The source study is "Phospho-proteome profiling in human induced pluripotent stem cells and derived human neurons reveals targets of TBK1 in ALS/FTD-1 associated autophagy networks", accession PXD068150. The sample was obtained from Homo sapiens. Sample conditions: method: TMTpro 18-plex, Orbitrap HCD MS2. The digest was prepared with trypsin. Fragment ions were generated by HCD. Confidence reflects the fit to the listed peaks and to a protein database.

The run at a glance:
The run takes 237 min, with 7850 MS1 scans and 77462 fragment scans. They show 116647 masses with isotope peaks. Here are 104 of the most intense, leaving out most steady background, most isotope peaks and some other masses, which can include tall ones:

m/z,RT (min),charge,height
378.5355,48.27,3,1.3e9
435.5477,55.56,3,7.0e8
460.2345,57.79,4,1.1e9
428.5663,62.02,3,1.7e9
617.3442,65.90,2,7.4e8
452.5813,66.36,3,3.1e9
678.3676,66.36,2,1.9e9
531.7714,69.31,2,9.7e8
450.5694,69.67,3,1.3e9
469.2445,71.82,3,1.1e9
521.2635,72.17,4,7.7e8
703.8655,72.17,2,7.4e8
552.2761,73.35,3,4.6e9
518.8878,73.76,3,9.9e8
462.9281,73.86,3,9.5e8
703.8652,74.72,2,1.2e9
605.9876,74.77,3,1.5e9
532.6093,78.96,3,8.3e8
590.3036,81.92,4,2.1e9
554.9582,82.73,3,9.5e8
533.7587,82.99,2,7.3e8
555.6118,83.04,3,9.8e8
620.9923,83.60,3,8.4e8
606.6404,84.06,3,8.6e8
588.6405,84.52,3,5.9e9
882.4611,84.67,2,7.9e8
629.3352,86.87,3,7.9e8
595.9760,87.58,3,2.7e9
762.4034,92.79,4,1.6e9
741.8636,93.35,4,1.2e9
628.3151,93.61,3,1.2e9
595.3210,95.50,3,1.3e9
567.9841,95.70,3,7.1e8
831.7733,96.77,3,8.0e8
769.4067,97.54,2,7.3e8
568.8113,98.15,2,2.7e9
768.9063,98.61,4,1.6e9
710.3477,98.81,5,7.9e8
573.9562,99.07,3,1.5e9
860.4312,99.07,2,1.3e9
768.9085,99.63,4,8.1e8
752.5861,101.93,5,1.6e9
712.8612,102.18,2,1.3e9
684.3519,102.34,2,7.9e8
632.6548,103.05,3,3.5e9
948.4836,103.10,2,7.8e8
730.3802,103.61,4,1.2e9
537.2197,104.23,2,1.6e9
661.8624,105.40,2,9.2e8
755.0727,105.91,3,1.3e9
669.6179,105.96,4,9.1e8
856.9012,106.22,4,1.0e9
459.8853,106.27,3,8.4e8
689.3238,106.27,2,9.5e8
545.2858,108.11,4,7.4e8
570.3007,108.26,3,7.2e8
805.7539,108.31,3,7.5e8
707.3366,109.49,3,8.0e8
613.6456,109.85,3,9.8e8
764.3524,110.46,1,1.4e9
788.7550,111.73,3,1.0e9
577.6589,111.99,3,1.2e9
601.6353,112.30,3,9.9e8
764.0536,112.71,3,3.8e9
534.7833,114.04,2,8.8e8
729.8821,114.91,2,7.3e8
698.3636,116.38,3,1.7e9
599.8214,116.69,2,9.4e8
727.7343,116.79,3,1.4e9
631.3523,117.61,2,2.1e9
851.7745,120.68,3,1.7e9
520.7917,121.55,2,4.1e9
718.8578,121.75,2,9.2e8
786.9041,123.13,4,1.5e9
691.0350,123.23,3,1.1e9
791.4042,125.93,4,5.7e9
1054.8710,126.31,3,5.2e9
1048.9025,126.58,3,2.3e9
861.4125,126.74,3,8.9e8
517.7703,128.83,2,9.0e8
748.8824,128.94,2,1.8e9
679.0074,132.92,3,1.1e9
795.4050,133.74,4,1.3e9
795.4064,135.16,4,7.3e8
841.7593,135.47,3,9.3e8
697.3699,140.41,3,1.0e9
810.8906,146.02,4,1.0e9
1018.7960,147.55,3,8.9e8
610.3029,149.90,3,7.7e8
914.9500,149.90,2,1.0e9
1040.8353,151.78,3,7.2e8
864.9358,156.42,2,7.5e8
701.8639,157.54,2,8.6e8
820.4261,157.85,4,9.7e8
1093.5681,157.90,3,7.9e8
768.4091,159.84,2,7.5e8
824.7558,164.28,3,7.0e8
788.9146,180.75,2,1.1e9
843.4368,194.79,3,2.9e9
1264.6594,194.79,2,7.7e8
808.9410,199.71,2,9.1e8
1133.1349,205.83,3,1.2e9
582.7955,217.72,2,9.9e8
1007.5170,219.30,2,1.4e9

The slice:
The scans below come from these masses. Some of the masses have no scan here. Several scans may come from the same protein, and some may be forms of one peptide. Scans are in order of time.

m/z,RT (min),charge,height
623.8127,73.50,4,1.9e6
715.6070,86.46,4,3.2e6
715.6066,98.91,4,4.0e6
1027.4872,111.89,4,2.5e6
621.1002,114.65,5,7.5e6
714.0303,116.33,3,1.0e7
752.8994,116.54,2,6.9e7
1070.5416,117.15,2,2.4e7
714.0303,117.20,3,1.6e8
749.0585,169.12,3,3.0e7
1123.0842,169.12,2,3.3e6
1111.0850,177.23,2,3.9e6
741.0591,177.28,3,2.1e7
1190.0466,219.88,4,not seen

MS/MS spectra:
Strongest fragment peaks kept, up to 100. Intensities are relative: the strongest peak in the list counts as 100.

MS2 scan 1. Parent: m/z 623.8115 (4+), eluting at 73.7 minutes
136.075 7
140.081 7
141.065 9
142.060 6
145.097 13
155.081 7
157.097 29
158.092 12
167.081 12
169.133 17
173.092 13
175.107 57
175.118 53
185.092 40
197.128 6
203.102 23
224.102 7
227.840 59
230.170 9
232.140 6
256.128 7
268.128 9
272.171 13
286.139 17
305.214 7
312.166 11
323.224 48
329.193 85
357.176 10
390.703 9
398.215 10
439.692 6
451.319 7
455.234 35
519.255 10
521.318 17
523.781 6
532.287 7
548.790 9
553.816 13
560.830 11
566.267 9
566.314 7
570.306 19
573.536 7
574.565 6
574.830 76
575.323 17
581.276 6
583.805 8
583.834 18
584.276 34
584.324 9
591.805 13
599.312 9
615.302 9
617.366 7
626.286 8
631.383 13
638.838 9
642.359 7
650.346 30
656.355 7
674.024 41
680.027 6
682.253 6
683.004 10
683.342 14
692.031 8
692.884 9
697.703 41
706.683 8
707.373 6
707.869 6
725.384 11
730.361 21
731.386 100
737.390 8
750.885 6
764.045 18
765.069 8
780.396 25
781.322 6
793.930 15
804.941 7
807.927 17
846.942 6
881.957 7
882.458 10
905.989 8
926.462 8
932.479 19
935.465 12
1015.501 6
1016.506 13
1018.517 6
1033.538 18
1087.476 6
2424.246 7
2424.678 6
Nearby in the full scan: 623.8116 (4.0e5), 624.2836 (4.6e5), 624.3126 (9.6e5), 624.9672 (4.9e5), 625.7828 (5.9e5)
Proposed sequence: (+304.21)-TTTAAGSSHSRPGVPVEGS(+79.97)PGR
Confidence in the match: 99%
Runners-up: none
Peak annotations: {"y3": 329.193, "y1": 175.118, "y5-H3PO4": 455.234, "y6-H3PO4": 584.276, "y8-H3PO4": 780.396, "y11-H3PO4": 1033.538, "int(VEG)": 286.139, "b14++": 807.927, "y7-H3PO4": 683.342, "y1-NH3": 158.092, "y3-NH3": 312.166, "y4-H3PO4": 398.215, "precursor-H3PO4++++": 599.312, "y11++": 566.267, "int(VEG-H2O)": 268.128, "y8-H3PO4++": 390.703, "y13-H3PO4++": 638.838, "b16++": 905.989, "intact tag": 305.214, "y15-H3PO4++": 750.885, "y8++": 439.692, "y14-H3PO4++ 13C": 707.869, "y7": 781.322, "y6": 682.253, "y2": 232.140, "y14-H3PO4++": 707.373}

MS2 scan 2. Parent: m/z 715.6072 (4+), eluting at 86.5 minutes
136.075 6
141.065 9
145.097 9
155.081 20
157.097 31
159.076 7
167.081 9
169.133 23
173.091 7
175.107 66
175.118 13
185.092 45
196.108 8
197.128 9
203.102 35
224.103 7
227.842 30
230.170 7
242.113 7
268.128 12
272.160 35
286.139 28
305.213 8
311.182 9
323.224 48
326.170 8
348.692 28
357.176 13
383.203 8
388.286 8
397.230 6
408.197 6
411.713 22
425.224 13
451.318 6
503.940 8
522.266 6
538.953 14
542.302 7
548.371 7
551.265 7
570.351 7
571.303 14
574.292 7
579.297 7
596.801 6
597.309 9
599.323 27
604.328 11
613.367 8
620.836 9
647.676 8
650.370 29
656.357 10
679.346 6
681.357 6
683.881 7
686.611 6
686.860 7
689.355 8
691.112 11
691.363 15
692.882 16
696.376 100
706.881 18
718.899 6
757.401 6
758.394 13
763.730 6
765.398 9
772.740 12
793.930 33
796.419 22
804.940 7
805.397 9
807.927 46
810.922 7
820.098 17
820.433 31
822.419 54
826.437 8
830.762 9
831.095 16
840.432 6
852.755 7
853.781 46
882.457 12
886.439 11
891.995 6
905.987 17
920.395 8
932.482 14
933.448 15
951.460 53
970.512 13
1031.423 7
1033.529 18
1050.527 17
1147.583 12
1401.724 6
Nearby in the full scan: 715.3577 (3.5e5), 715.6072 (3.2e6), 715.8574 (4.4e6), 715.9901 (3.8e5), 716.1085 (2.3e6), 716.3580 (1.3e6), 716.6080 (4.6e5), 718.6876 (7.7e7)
Compared with scan 1, the neutral mass is about 367.18 Da heavier. Shared peaks include that scan's b14++ and b16++. Shifted by that mass: scan 1's y1 to 542.302 (y5 here), y2 to 599.323 (y6 here), y3 to 696.376 (y7 here).
Proposed sequence: (+304.21)-TTTAAGSSHSRPGVPVEGS(+79.97)PGRNPGV
Confidence in the match: 90%
Runners-up: none
Peak annotations: {"y7": 696.376, "y2": 175.107, "y9-H3PO4": 822.419, "y10-H3PO4": 951.460, "b14++": 807.927, "y3": 272.160, "y2-H2O": 157.097, "y7++": 348.692, "int(VEG)": 286.139, "y6": 599.323, "y9-H3PO4++": 411.713, "b19-H3PO4++": 1033.529, "b16++": 905.987, "y11-H3PO4": 1050.527, "precursor-H3PO4++++ 13C": 691.363, "b15+++": 571.303, "b14+++": 538.953, "b17++": 970.512, "b13++": 758.394, "int(PGRN)": 425.224, "int(VEG-H2O)": 268.128, "y12-H3PO4": 1147.583, "precursor-H3PO4++++": 691.112, "b16+++": 604.328, "int(RPG)": 311.182, "y8-H3PO4": 765.398, "y8-H3PO4++": 383.203, "intact tag": 305.213, "int(PVE)": 326.170, "y9": 920.395, "int(PGRNPG)": 579.297, "y5": 542.302, "y12-H3PO4++": 574.292, "y10-H2O": 1031.423, "y7-NH3": 679.346, "b11++": 681.357}

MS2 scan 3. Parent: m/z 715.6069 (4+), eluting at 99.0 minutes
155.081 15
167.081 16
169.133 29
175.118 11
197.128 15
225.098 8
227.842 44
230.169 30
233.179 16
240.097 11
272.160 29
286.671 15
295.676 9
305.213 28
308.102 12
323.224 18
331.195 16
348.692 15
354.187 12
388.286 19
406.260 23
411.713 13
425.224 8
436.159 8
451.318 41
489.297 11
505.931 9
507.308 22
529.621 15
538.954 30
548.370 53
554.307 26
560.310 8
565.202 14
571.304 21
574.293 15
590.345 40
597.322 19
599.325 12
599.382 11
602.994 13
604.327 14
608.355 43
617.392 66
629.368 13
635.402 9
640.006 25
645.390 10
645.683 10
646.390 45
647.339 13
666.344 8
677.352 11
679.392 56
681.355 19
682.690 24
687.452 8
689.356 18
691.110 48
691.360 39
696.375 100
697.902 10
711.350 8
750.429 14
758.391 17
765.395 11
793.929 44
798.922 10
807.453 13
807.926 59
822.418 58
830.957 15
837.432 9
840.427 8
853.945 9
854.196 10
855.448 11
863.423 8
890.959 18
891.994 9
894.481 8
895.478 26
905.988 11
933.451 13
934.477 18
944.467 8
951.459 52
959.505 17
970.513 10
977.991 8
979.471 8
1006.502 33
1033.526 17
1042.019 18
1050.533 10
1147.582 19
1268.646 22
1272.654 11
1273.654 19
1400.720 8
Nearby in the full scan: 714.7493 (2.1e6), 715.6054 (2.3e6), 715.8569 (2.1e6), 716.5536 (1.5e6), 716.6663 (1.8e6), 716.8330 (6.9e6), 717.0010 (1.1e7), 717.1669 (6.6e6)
Same precursor as scan 2, but 12 min later. Recurring here: scan 2's b15+++, b16++, b16+++, b17++, y3, y6, y7 and y7++.
Proposed sequence: (+304.21)-TTTAAGSSHSRPGVPVEGS(+79.97)PGRNPGV
Confidence in the match: 99%
Runners-up: none
Peak annotations: {"y7": 696.375, "b14++": 807.926, "y9-H3PO4": 822.418, "b4": 679.392, "y10-H3PO4": 951.459, "precursor-H3PO4++++": 691.110, "b3": 608.355, "b3-H2O": 590.345, "precursor-H3PO4++++ 13C": 691.360, "y21-H3PO4++": 1006.502, "b14+++": 538.954, "int(VP-CO)": 169.133, "y3": 272.160, "intact tag": 305.213, "b1": 406.260, "b2": 507.308, "b15+++": 571.304, "y12-H3PO4": 1147.582, "b11++": 681.355, "y19-H3PO4++": 934.477, "y22-H3PO4++": 1042.019, "y18-H3PO4++": 890.959, "b13++": 758.391, "b19-H3PO4++": 1033.526, "int(PG)": 155.081, "int(VP)": 197.128, "y12-H3PO4++": 574.293, "y7++": 348.692, "b5": 750.429, "b16+++": 604.327, "b17+++": 647.339, "b6": 807.453, "y9-H3PO4++": 411.713, "y6": 599.325, "b2-H2O": 489.297, "b16++": 905.988, "y8-H3PO4": 765.395, "y11-H3PO4": 1050.533, "b17++": 970.513, "b14-H2O++": 798.922, "b13+++": 505.931, "y15-H3PO4": 1400.720, "y20-H3PO4++": 977.991, "b18+++": 666.344, "b23+++": 863.423, "b7": 894.481, "int(PGRN)": 425.224, "int(SH)": 225.098, "precursor-NH3++++": 711.350}

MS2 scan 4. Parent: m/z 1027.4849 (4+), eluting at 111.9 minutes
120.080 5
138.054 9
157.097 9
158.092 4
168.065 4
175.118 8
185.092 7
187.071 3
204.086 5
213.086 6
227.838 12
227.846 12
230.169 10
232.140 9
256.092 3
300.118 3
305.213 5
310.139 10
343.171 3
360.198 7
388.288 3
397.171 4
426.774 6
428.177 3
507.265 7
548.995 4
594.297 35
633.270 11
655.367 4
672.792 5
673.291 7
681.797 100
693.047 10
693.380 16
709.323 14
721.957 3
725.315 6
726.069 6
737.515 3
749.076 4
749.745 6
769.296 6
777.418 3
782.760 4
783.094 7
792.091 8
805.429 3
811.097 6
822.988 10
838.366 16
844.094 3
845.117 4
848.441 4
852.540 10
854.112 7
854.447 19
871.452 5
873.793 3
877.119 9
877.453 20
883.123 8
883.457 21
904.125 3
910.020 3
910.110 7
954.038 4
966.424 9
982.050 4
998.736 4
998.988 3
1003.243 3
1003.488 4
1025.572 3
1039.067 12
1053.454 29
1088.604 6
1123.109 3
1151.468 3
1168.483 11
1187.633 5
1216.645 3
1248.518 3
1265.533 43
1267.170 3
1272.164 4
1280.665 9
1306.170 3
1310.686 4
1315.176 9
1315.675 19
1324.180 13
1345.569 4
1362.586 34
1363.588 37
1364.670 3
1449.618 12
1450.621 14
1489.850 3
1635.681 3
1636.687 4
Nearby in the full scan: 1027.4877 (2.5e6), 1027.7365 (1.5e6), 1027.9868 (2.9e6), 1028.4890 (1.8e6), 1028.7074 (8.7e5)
Proposed sequence: (+304.21)-K(+304.21)N(+0.98)K(+304.21)GT(+79.97)SDSSSGNVSEGESPPDSQEDSFQGR
Confidence in the match: 90%
Runners-up: none
Peak annotations: {"y12++": 681.797, "y11": 1265.533, "y12 13C": 1363.588, "y5": 594.297, "y12": 1362.586, "y9": 1053.454, "y7": 838.366, "y6": 709.323, "y13 13C": 1450.621, "b18-H3PO4++": 1324.180, "y13": 1449.618, "y10": 1168.483, "y11++": 633.270, "int(PPD)": 310.139, "b2": 852.540, "b17-H3PO4++": 1280.665, "y8": 966.424, "y2": 232.140, "int(SP-CO)": 157.097, "y1": 175.118, "y3": 360.198, "y4": 507.265, "y12-H2O++ 13C": 673.291, "int(SP)": 185.092, "y13++": 725.315, "b2++": 426.774, "int(PD)": 213.086, "y12-H2O++": 672.792, "b15-H3PO4++": 1187.633, "intact tag": 305.213, "imm. F": 120.080, "y1-NH3": 158.092, "y15 13C": 1636.687, "int(SPPD)": 397.171, "y12-NH3": 1345.569, "int(PDS)": 300.118, "y11-NH3": 1248.518, "int(PDSQ)": 428.177, "int(EG)": 187.071, "y15": 1635.681, "b1": 737.515, "y3-NH3": 343.171, "b14-H3PO4++": 1123.109}

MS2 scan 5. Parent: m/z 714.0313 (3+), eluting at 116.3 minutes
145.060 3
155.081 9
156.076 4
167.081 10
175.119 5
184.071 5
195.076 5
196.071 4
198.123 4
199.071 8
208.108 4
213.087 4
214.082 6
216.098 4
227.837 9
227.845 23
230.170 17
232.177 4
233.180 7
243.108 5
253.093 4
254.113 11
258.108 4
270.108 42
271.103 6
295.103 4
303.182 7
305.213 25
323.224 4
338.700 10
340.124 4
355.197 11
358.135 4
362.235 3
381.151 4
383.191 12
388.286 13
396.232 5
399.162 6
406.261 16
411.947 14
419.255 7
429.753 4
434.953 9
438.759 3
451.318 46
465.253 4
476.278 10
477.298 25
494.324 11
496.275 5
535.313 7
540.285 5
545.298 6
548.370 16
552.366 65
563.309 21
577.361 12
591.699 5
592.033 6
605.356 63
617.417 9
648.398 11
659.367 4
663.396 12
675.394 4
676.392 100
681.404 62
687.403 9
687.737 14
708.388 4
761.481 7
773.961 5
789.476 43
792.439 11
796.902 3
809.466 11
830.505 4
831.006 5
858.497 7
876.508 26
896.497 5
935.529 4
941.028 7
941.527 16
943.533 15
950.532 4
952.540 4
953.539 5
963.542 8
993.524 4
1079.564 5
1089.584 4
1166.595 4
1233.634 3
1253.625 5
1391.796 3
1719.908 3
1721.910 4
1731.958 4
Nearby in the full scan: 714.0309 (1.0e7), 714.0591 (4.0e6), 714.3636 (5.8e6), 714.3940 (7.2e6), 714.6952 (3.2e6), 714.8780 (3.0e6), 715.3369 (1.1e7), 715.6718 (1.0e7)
Proposed sequence: (+304.21)-TAQALSSGS(+79.97)GSQETK(+304.21)
Confidence in the match: 98%
Runners-up: none
Peak annotations: {"b4": 676.392, "y2": 552.366, "b3": 605.356, "y3": 681.404, "y1": 451.318, "b5": 789.476, "b6": 876.508, "b2": 477.298, "intact tag": 305.213, "b1": 406.261, "a3": 577.361, "y3-H2O": 663.396, "y4": 809.466, "a4": 648.398, "y4-NH3": 792.439, "b7": 963.542, "b6-H2O": 858.497, "a5": 761.481, "y4-H2O++": 396.232, "y5": 896.497, "y8-H3PO4++": 540.285, "y8-H3PO4": 1079.564, "y10-H3PO4": 1253.625, "int(SQ)": 216.098, "b4-NH3": 659.367, "int(QE)": 258.108, "b9-H3PO4": 1089.584, "y9-H3PO4": 1166.595, "b11-H3PO4": 1233.634, "int(SG)": 145.060}

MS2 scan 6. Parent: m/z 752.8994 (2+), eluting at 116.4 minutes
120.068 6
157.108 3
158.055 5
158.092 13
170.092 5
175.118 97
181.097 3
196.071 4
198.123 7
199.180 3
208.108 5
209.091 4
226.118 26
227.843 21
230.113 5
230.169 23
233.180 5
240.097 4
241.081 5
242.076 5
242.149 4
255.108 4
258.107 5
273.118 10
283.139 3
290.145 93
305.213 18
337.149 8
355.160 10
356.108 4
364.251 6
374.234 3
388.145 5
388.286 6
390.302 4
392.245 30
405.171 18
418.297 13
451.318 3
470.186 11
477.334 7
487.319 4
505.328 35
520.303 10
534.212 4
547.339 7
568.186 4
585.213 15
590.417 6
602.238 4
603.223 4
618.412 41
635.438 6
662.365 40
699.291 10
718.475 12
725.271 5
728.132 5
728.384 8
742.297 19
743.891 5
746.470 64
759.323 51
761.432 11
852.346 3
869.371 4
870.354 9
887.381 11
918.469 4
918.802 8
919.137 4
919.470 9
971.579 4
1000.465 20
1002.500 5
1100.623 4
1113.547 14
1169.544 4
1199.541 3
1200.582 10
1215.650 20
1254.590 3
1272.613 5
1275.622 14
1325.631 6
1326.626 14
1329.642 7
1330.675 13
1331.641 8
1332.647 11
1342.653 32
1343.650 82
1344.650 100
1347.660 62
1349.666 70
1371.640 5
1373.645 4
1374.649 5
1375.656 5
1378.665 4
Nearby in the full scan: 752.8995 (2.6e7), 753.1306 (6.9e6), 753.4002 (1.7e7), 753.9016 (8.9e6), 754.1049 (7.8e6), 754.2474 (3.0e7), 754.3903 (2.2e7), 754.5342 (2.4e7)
Proposed sequence: (+304.21)-SLLQPQEDDR
Confidence in the match: 99%
Runners-up: none
Peak annotations: {"y1": 175.118, "y2": 290.145, "b4": 746.470, "y6": 759.323, "b3": 618.412, "b2": 505.328, "b1": 392.245, "int(QP)": 226.118, "b8": 1215.650, "y8": 1000.465, "y6-NH3": 742.297, "intact tag": 305.213, "y3": 405.171, "int(PQEDD)": 585.213, "y9": 1113.547, "b9": 1330.675, "y1-NH3": 158.092, "a4": 718.475, "int(PQED)": 470.186, "y7": 887.381, "int(PQE)": 355.160, "y2-NH3": 273.118, "y7-NH3": 870.354, "int(PQE-H2O)": 337.149, "int(QP-CO)": 198.123, "a2": 477.334, "a3": 590.417, "a1": 364.251, "int(QE)": 258.107, "precursor-H2O++": 743.891, "y3-NH3": 388.145, "int(QE-CO)": 230.113, "y4": 534.212, "b7": 1100.623, "b2-H2O": 487.319, "b6": 971.579, "y7-H2O": 869.371, "int(LQ)": 242.149, "int(QE-H2O)": 240.097, "y1-H2O": 157.108}

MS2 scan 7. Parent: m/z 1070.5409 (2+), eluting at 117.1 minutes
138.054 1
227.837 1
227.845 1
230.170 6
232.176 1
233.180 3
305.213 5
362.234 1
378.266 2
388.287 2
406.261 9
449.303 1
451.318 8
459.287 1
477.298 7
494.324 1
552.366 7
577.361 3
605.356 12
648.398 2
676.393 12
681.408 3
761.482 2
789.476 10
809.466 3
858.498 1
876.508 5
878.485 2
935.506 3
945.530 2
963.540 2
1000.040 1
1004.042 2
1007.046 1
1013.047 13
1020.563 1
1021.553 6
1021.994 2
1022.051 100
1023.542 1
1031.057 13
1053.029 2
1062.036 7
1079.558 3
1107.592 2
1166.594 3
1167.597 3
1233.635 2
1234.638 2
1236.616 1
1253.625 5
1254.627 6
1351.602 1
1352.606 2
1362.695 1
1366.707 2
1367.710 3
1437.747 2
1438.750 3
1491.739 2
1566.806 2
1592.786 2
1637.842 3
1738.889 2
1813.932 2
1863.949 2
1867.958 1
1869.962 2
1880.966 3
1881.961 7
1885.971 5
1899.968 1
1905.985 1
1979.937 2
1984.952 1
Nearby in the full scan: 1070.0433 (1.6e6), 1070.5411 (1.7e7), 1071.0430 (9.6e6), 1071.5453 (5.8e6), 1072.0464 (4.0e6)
Same neutral mass as scan 5, at another charge. A modification may sit on another residue here, which would move the fragments between the two sites. Shared peaks include scan 5's b4, b5, b6, b7, y1, y2, y3 and y4.
Proposed sequence: (+304.21)-TAQALSSGSGS(+79.97)QETK(+304.21)
Confidence in the match: 99%
Runners-up: none
Peak annotations: {"b4": 676.393, "b3": 605.356, "b5": 789.476, "b1": 406.261, "y1": 451.318, "precursor-NH3++": 1062.036, "y2": 552.366, "b2": 477.298, "precursor-H3PO4++": 1021.553, "y10-H3PO4 13C": 1254.627, "intact tag": 305.213, "y10-H3PO4": 1253.625, "b6": 876.508, "y4": 809.466, "y9-H3PO4 13C": 1167.597, "y9-H3PO4": 1166.594, "y11-H3PO4 13C": 1367.710, "y8-H3PO4": 1079.558, "a3": 577.361, "y6-H3PO4": 935.506, "y3": 681.408, "b11-H3PO4 13C": 1234.638, "y11-H3PO4": 1366.707, "b7": 963.540, "a1": 378.266, "y12-H3PO4": 1437.747, "a4": 648.398, "y10 13C": 1352.606, "y5-H3PO4": 878.485, "b7-H2O": 945.530, "a5": 761.482, "b11-H3PO4": 1233.635, "b9": 1107.592, "b8": 1020.563, "a2": 449.303, "y10": 1351.602, "b6-H2O": 858.498, "b2-H2O": 459.287}

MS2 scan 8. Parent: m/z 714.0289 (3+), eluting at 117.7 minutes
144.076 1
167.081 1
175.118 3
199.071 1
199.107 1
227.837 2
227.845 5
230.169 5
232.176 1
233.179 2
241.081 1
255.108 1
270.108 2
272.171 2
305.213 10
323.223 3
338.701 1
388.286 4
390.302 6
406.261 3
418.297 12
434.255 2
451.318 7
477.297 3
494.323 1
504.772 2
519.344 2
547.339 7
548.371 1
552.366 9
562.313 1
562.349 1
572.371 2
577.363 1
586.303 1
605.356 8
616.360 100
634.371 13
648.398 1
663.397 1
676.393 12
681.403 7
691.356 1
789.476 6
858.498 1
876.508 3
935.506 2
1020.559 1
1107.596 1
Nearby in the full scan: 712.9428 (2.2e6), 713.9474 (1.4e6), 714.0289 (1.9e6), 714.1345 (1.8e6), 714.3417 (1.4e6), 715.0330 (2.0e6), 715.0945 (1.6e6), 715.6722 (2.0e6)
The same neutral mass as scan 7, in a different charge state. The peaks in common include that scan's b4, b5, b6, b8, b9, y1, y2 and y3.
Proposed sequence: (+304.21)-TAQALSSGSGS(+79.97)QETK(+304.21)
Confidence in the match: 90%
Runners-up: (+304.21)-TAQALSSGS(+79.97)GSQETK(+304.21) [5%]
Peak annotations (best match): {"b4": 676.393, "intact tag": 305.213, "y2": 552.366, "b3": 605.356, "y3": 681.403, "y1": 451.318, "b5": 789.476, "b2": 477.297, "b1": 406.261, "b6": 876.508, "y6-H3PO4": 935.506, "a4": 648.398, "b8": 1020.559, "b9": 1107.596, "y3-H2O": 663.397, "b6-H2O": 858.498, "a3": 577.363}

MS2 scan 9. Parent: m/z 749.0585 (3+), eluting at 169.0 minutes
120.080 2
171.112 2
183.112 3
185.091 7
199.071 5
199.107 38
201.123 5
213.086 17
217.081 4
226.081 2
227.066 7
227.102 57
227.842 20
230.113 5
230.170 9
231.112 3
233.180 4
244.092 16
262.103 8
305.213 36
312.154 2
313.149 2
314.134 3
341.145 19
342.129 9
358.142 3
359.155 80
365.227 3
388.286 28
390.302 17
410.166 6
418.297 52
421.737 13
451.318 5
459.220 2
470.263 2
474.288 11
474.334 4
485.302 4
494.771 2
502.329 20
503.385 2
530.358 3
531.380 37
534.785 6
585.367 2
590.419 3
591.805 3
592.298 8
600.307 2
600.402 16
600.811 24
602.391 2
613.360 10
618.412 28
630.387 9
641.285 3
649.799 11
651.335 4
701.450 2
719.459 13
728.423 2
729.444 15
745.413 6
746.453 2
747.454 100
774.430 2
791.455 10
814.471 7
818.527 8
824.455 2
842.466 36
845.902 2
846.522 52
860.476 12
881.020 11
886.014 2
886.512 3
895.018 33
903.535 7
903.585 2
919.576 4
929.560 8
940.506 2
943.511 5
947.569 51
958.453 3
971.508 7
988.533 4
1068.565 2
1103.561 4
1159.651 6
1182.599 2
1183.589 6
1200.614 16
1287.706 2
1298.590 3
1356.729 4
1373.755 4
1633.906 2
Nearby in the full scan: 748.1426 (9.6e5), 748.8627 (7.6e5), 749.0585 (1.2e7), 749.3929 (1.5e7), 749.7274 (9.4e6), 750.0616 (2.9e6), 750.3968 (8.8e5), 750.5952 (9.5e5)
Proposed sequence: (+304.21)-ILSEVTPDQS(+79.97)K(+304.21)PEN
Confidence in the match: 99%
Runners-up: none
Peak annotations: {"b4": 747.454, "y3": 359.155, "int(PE)": 227.102, "b5": 846.522, "b1": 418.297, "b6": 947.569, "int(TP)": 199.107, "b2": 531.380, "intact tag": 305.213, "b11-H3PO4++": 895.018, "b3": 618.412, "y8-H3PO4++": 600.811, "y3-H2O": 341.145, "a1": 390.302, "int(PD)": 213.086, "y2-H2O": 244.092, "y8-H3PO4": 1200.614, "b3-H2O": 600.402, "b4-H2O": 729.444, "a4": 719.459, "y5-H3PO4": 860.476, "y8++": 649.799, "y4": 791.455, "y3-NH3": 342.129, "b6-H2O": 929.560, "y2": 262.103, "a5": 818.527, "int(PD-CO)": 185.091, "b8": 1159.651, "int(SE-H2O)": 199.071, "int(LS)": 201.123, "y7-H3PO4": 1103.561, "a6": 919.576, "y6-H3PO4": 988.533, "b10-H3PO4": 1356.729, "y9-H3PO4++": 651.335, "int(SE)": 217.081, "y8-NH3++": 641.285, "y5": 958.453, "y8": 1298.590, "int(TPD)": 314.134, "int(K(+304.21)P)": 530.358, "a3": 590.419, "int(LS-H2O)": 183.112, "y4-NH3": 774.430, "int(S(+79.97)K(+304.21))": 600.307, "b9": 1287.706, "int(TP-CO)": 171.112, "y6-H3PO4++": 494.771, "a2": 503.385}

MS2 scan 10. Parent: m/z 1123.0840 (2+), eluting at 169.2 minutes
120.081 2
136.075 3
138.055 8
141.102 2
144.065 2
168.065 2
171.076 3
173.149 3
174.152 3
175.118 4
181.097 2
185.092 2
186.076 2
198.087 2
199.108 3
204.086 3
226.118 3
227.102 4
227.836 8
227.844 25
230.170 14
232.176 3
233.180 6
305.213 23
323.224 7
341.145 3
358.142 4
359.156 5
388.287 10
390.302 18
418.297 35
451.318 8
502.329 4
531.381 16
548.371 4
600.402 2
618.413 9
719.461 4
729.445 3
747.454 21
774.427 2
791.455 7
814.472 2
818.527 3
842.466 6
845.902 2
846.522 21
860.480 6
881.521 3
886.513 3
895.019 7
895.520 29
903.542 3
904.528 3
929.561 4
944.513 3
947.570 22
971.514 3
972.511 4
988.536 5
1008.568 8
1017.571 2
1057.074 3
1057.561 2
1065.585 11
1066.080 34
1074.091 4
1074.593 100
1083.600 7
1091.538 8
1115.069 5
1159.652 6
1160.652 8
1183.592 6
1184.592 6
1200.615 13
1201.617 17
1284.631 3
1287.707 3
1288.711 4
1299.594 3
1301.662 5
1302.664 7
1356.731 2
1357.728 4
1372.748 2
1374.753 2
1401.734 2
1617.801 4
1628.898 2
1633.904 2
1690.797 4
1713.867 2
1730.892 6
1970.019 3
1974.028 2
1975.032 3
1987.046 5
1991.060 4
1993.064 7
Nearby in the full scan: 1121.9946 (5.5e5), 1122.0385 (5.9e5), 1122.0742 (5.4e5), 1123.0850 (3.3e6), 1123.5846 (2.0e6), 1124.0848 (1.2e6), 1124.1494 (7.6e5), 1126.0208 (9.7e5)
Same neutral mass as scan 9, at another charge and at about the same time. Recurring here: scan 9's b3, b4, b5, b6, b8, b9, y3 and y4.
Proposed sequence: (+304.21)-ILSEVTPDQS(+79.97)K(+304.21)PEN
Confidence in the match: 99%
Runners-up: none
Peak annotations: {"b1": 418.297, "intact tag": 305.213, "b6": 947.570, "b5": 846.522, "b4": 747.454, "a1": 390.302, "y8-H3PO4 13C": 1201.617, "b2": 531.381, "y8-H3PO4": 1200.615, "b3": 618.413, "b8 13C": 1160.652, "y9-H3PO4 13C": 1302.664, "b11-H3PO4++": 895.019, "y4": 791.455, "b8": 1159.652, "y5-H3PO4": 860.480, "y9-H3PO4": 1301.662, "y6-H3PO4": 988.536, "y3": 359.156, "a4": 719.461, "precursor-H3PO4++": 1074.091, "b6-H2O": 929.561, "b9 13C": 1288.711, "a5": 818.527, "y3-H2O": 341.145, "b4-H2O": 729.445, "b9": 1287.707, "b10-H3PO4": 1356.731, "b3-H2O": 600.402, "y4-NH3": 774.427}

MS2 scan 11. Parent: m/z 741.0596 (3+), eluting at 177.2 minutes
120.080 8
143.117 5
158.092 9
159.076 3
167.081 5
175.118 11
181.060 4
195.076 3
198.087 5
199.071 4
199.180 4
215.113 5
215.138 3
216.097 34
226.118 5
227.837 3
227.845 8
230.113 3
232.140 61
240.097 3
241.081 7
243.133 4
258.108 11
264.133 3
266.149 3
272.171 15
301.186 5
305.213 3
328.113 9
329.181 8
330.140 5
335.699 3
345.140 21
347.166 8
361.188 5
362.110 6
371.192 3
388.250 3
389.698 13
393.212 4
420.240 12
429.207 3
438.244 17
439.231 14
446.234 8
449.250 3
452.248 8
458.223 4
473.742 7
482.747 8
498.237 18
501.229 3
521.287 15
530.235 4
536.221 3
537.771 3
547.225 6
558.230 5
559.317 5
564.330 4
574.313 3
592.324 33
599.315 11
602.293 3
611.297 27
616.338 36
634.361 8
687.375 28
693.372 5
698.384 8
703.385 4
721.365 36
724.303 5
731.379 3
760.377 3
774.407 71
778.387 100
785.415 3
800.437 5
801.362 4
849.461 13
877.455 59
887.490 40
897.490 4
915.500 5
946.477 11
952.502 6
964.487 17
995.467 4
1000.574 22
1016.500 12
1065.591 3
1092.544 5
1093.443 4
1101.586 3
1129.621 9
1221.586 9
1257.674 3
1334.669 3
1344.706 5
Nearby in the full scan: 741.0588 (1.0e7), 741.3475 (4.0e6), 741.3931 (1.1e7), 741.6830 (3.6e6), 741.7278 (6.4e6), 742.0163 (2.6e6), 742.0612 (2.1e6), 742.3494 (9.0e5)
Proposed sequence: (+304.21)-DTAEGVSQELISAGLVDGR
Confidence in the match: 99%
Runners-up: none
Peak annotations: {"b5": 778.387, "y8": 774.407, "y2": 232.140, "b6": 877.455, "y9": 887.490, "b4": 721.365, "y6": 616.338, "int(SQ)": 216.097, "b3": 592.324, "y7": 687.375, "y10": 1000.574, "int(SQE)": 345.140, "b7": 964.487, "b2": 521.287, "a6": 849.461, "b1": 420.240, "int(QE)": 258.108, "y6-NH3": 599.315, "b7-H2O": 946.477, "y1": 175.118, "y1-NH3": 158.092, "y11": 1129.621, "b9": 1221.586, "y3": 347.166, "y4": 446.234, "int(ISAG)": 329.181, "y5": 559.317, "y2-NH3": 215.113, "y13": 1344.706, "int(SQ-H2O)": 198.087, "a4": 693.372, "y3-NH3": 330.140, "b8": 1092.544, "a3": 564.330, "int(SQEL)": 458.223, "int(EL)": 243.133, "int(QE-CO)": 230.113, "b10": 1334.669, "intact tag": 305.213, "b5-H2O": 760.377, "int(EL-CO)": 215.138, "int(QE-H2O)": 240.097, "int(QEL)": 371.192, "y12": 1257.674, "y4-NH3": 429.207, "b3-H2O": 574.313, "int(SA)": 159.076}

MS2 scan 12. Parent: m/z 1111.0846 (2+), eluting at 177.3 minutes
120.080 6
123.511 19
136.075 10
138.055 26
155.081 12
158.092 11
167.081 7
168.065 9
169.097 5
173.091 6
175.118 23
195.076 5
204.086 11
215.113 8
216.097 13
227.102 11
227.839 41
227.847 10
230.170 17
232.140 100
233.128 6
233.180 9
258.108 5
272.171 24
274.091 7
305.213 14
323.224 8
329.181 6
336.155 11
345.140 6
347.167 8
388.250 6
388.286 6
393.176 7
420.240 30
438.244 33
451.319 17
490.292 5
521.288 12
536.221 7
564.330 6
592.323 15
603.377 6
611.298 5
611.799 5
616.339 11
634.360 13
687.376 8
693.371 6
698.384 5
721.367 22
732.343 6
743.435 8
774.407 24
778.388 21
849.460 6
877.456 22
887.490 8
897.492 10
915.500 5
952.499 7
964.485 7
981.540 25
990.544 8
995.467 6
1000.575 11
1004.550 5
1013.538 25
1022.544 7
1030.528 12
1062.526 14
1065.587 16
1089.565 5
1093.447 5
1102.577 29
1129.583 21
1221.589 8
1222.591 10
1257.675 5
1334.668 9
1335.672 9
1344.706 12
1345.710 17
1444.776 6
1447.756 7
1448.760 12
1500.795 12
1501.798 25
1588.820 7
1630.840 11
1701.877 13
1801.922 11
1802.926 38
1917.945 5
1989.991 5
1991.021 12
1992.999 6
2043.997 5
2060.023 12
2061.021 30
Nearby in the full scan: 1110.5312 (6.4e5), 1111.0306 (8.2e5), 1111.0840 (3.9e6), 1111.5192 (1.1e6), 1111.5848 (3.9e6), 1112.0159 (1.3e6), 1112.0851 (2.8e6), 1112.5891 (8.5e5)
Same neutral mass as scan 11, at another charge and at about the same time. The peaks in common include that scan's y3, y6, y7, y8, y9, y10, y12 and y13.
Proposed sequence: (+304.21)-DTAEGVSQELISAGLVDGR
Confidence in the match: 99%
Runners-up: none
Peak annotations: {"y2": 232.140, "b1": 420.240, "precursor-NH3++": 1102.577, "y8": 774.407, "y1": 175.118, "b6": 877.456, "b4": 721.367, "b5": 778.388, "y13 13C": 1345.710, "b3": 592.323, "intact tag": 305.213, "int(SAG)": 216.097, "b2": 521.288, "y13": 1344.706, "y15": 1500.795, "y1-NH3": 158.092, "y10": 1000.575, "y6": 616.339, "y18": 1801.922, "b9 13C": 1222.591, "b10 13C": 1335.672, "b10": 1334.668, "y7": 687.376, "y9": 887.490, "y3": 347.167, "b9": 1221.589, "y2-NH3": 215.113, "b7": 964.485, "b11": 1447.756, "int(SQE)": 345.140, "a3": 564.330, "a4": 693.371, "int(ISAG)": 329.181, "a6": 849.460, "int(AEG)": 258.108, "y12": 1257.675}

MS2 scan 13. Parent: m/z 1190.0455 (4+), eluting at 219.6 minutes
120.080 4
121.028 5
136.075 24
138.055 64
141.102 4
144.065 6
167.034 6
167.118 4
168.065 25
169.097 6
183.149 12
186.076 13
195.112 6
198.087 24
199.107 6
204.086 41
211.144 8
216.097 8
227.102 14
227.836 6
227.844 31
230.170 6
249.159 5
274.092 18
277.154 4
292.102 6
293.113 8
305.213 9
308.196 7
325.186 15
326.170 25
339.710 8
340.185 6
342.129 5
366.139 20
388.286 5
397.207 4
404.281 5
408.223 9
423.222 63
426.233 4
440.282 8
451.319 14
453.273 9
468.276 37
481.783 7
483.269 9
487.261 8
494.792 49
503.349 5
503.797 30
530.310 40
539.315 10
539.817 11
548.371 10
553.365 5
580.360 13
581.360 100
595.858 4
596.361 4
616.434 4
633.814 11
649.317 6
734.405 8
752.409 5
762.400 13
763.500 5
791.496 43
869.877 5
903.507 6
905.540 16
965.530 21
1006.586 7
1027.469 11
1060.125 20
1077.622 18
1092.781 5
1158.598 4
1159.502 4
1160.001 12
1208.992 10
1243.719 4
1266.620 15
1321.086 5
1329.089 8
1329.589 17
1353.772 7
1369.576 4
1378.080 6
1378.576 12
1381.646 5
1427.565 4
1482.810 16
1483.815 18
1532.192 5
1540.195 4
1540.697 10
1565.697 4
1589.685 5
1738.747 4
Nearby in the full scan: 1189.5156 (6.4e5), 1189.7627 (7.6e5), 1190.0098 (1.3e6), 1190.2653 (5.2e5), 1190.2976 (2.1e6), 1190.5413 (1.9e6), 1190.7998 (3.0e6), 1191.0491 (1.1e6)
Proposed sequence: (+304.21)-YLPLNTALYEPPLDPELPALDS(+79.97)DGDS(+79.97)DDGEDGRGDEK(+304.21)
Confidence in the match: 90%
Runners-up: none
Peak annotations: {"b2": 581.360, "int(PPLD)": 423.222, "b4": 791.496, "b1": 468.276, "int(PLD)": 326.170, "imm. Y": 136.075, "y6": 965.530, "b10 13C": 1483.815, "b7": 1077.622, "b5": 905.540, "b10": 1482.810, "int(PLN)": 325.186, "y9": 1266.620, "y1": 451.319, "y2": 580.360, "y23-H3PO4++ 13C": 1378.576, "y9++": 633.814, "intact tag": 305.213, "y6++": 483.269, "y4-H2O": 734.405, "a1": 440.282, "b9": 1353.772, "int(PPL)": 308.196, "b6": 1006.586, "int(PEL)": 340.185, "int(PPLDPE)": 649.317, "y23-H3PO4++": 1378.080, "y10": 1381.646, "y4": 752.409, "int(DPE)": 342.129, "a2": 553.365, "a4": 763.500, "int(PALD)": 397.207, "int(PLNT)": 426.233, "y12-H3PO4": 1565.697}

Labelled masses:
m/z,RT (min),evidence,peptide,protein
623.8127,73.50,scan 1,(+304.21)-TTTAAGSSHSRPGVPVEGS(+79.97)PGR,CNNM3
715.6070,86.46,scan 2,(+304.21)-TTTAAGSSHSRPGVPVEGS(+79.97)PGRNPGV,CNNM3
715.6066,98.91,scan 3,(+304.21)-TTTAAGSSHSRPGVPVEGS(+79.97)PGRNPGV,CNNM3
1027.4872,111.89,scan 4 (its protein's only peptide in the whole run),(+304.21)-K(+304.21)N(+0.98)K(+304.21)GT(+79.97)SDSSSGNVSEGESPPDSQEDSFQGR,PHF10 (rests on one peptide)
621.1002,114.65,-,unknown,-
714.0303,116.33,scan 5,(+304.21)-TAQALSSGS(+79.97)GSQETK(+304.21),OXSR1
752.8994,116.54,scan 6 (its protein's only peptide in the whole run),(+304.21)-SLLQPQEDDR,TRIM71 (rests on one peptide)
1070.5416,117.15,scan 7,(+304.21)-TAQALSSGSGS(+79.97)QETK(+304.21),OXSR1
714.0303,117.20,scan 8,(+304.21)-TAQALSSGSGS(+79.97)QETK(+304.21) (site uncertain),OXSR1
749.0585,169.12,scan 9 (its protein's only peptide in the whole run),(+304.21)-ILSEVTPDQS(+79.97)K(+304.21)PEN,OIP5 (rests on one peptide)
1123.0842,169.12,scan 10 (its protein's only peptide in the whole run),(+304.21)-ILSEVTPDQS(+79.97)K(+304.21)PEN,OIP5 (rests on one peptide)
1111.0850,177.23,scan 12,(+304.21)-DTAEGVSQELISAGLVDGR,OXSR1
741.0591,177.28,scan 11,(+304.21)-DTAEGVSQELISAGLVDGR,OXSR1
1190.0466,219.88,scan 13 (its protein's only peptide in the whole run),(+304.21)-YLPLNTALYEPPLDPELPALDS(+79.97)DGDS(+79.97)DDGEDGRGDEK(+304.21),PHF10 (rests on one peptide)

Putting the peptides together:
- Scans 1, 2 and 3: 2 peptides of Metal transporter CNNM3 (CNNM3, Q8NE01). These scans cover residues 682-707 of its 707 residues.
- Scans 4 and 13: 2 peptides of PHD finger protein 10 (PHF10, Q8WUB8). These scans cover residues 276-312 and 314-343 of its 498 residues.
- Scans 5, 7, 8, 11 and 12: 2 peptides of Serine/threonine-protein kinase OSR1 (OXSR1, O95747). These scans cover residues 417-431 and 459-477 of its 527 residues.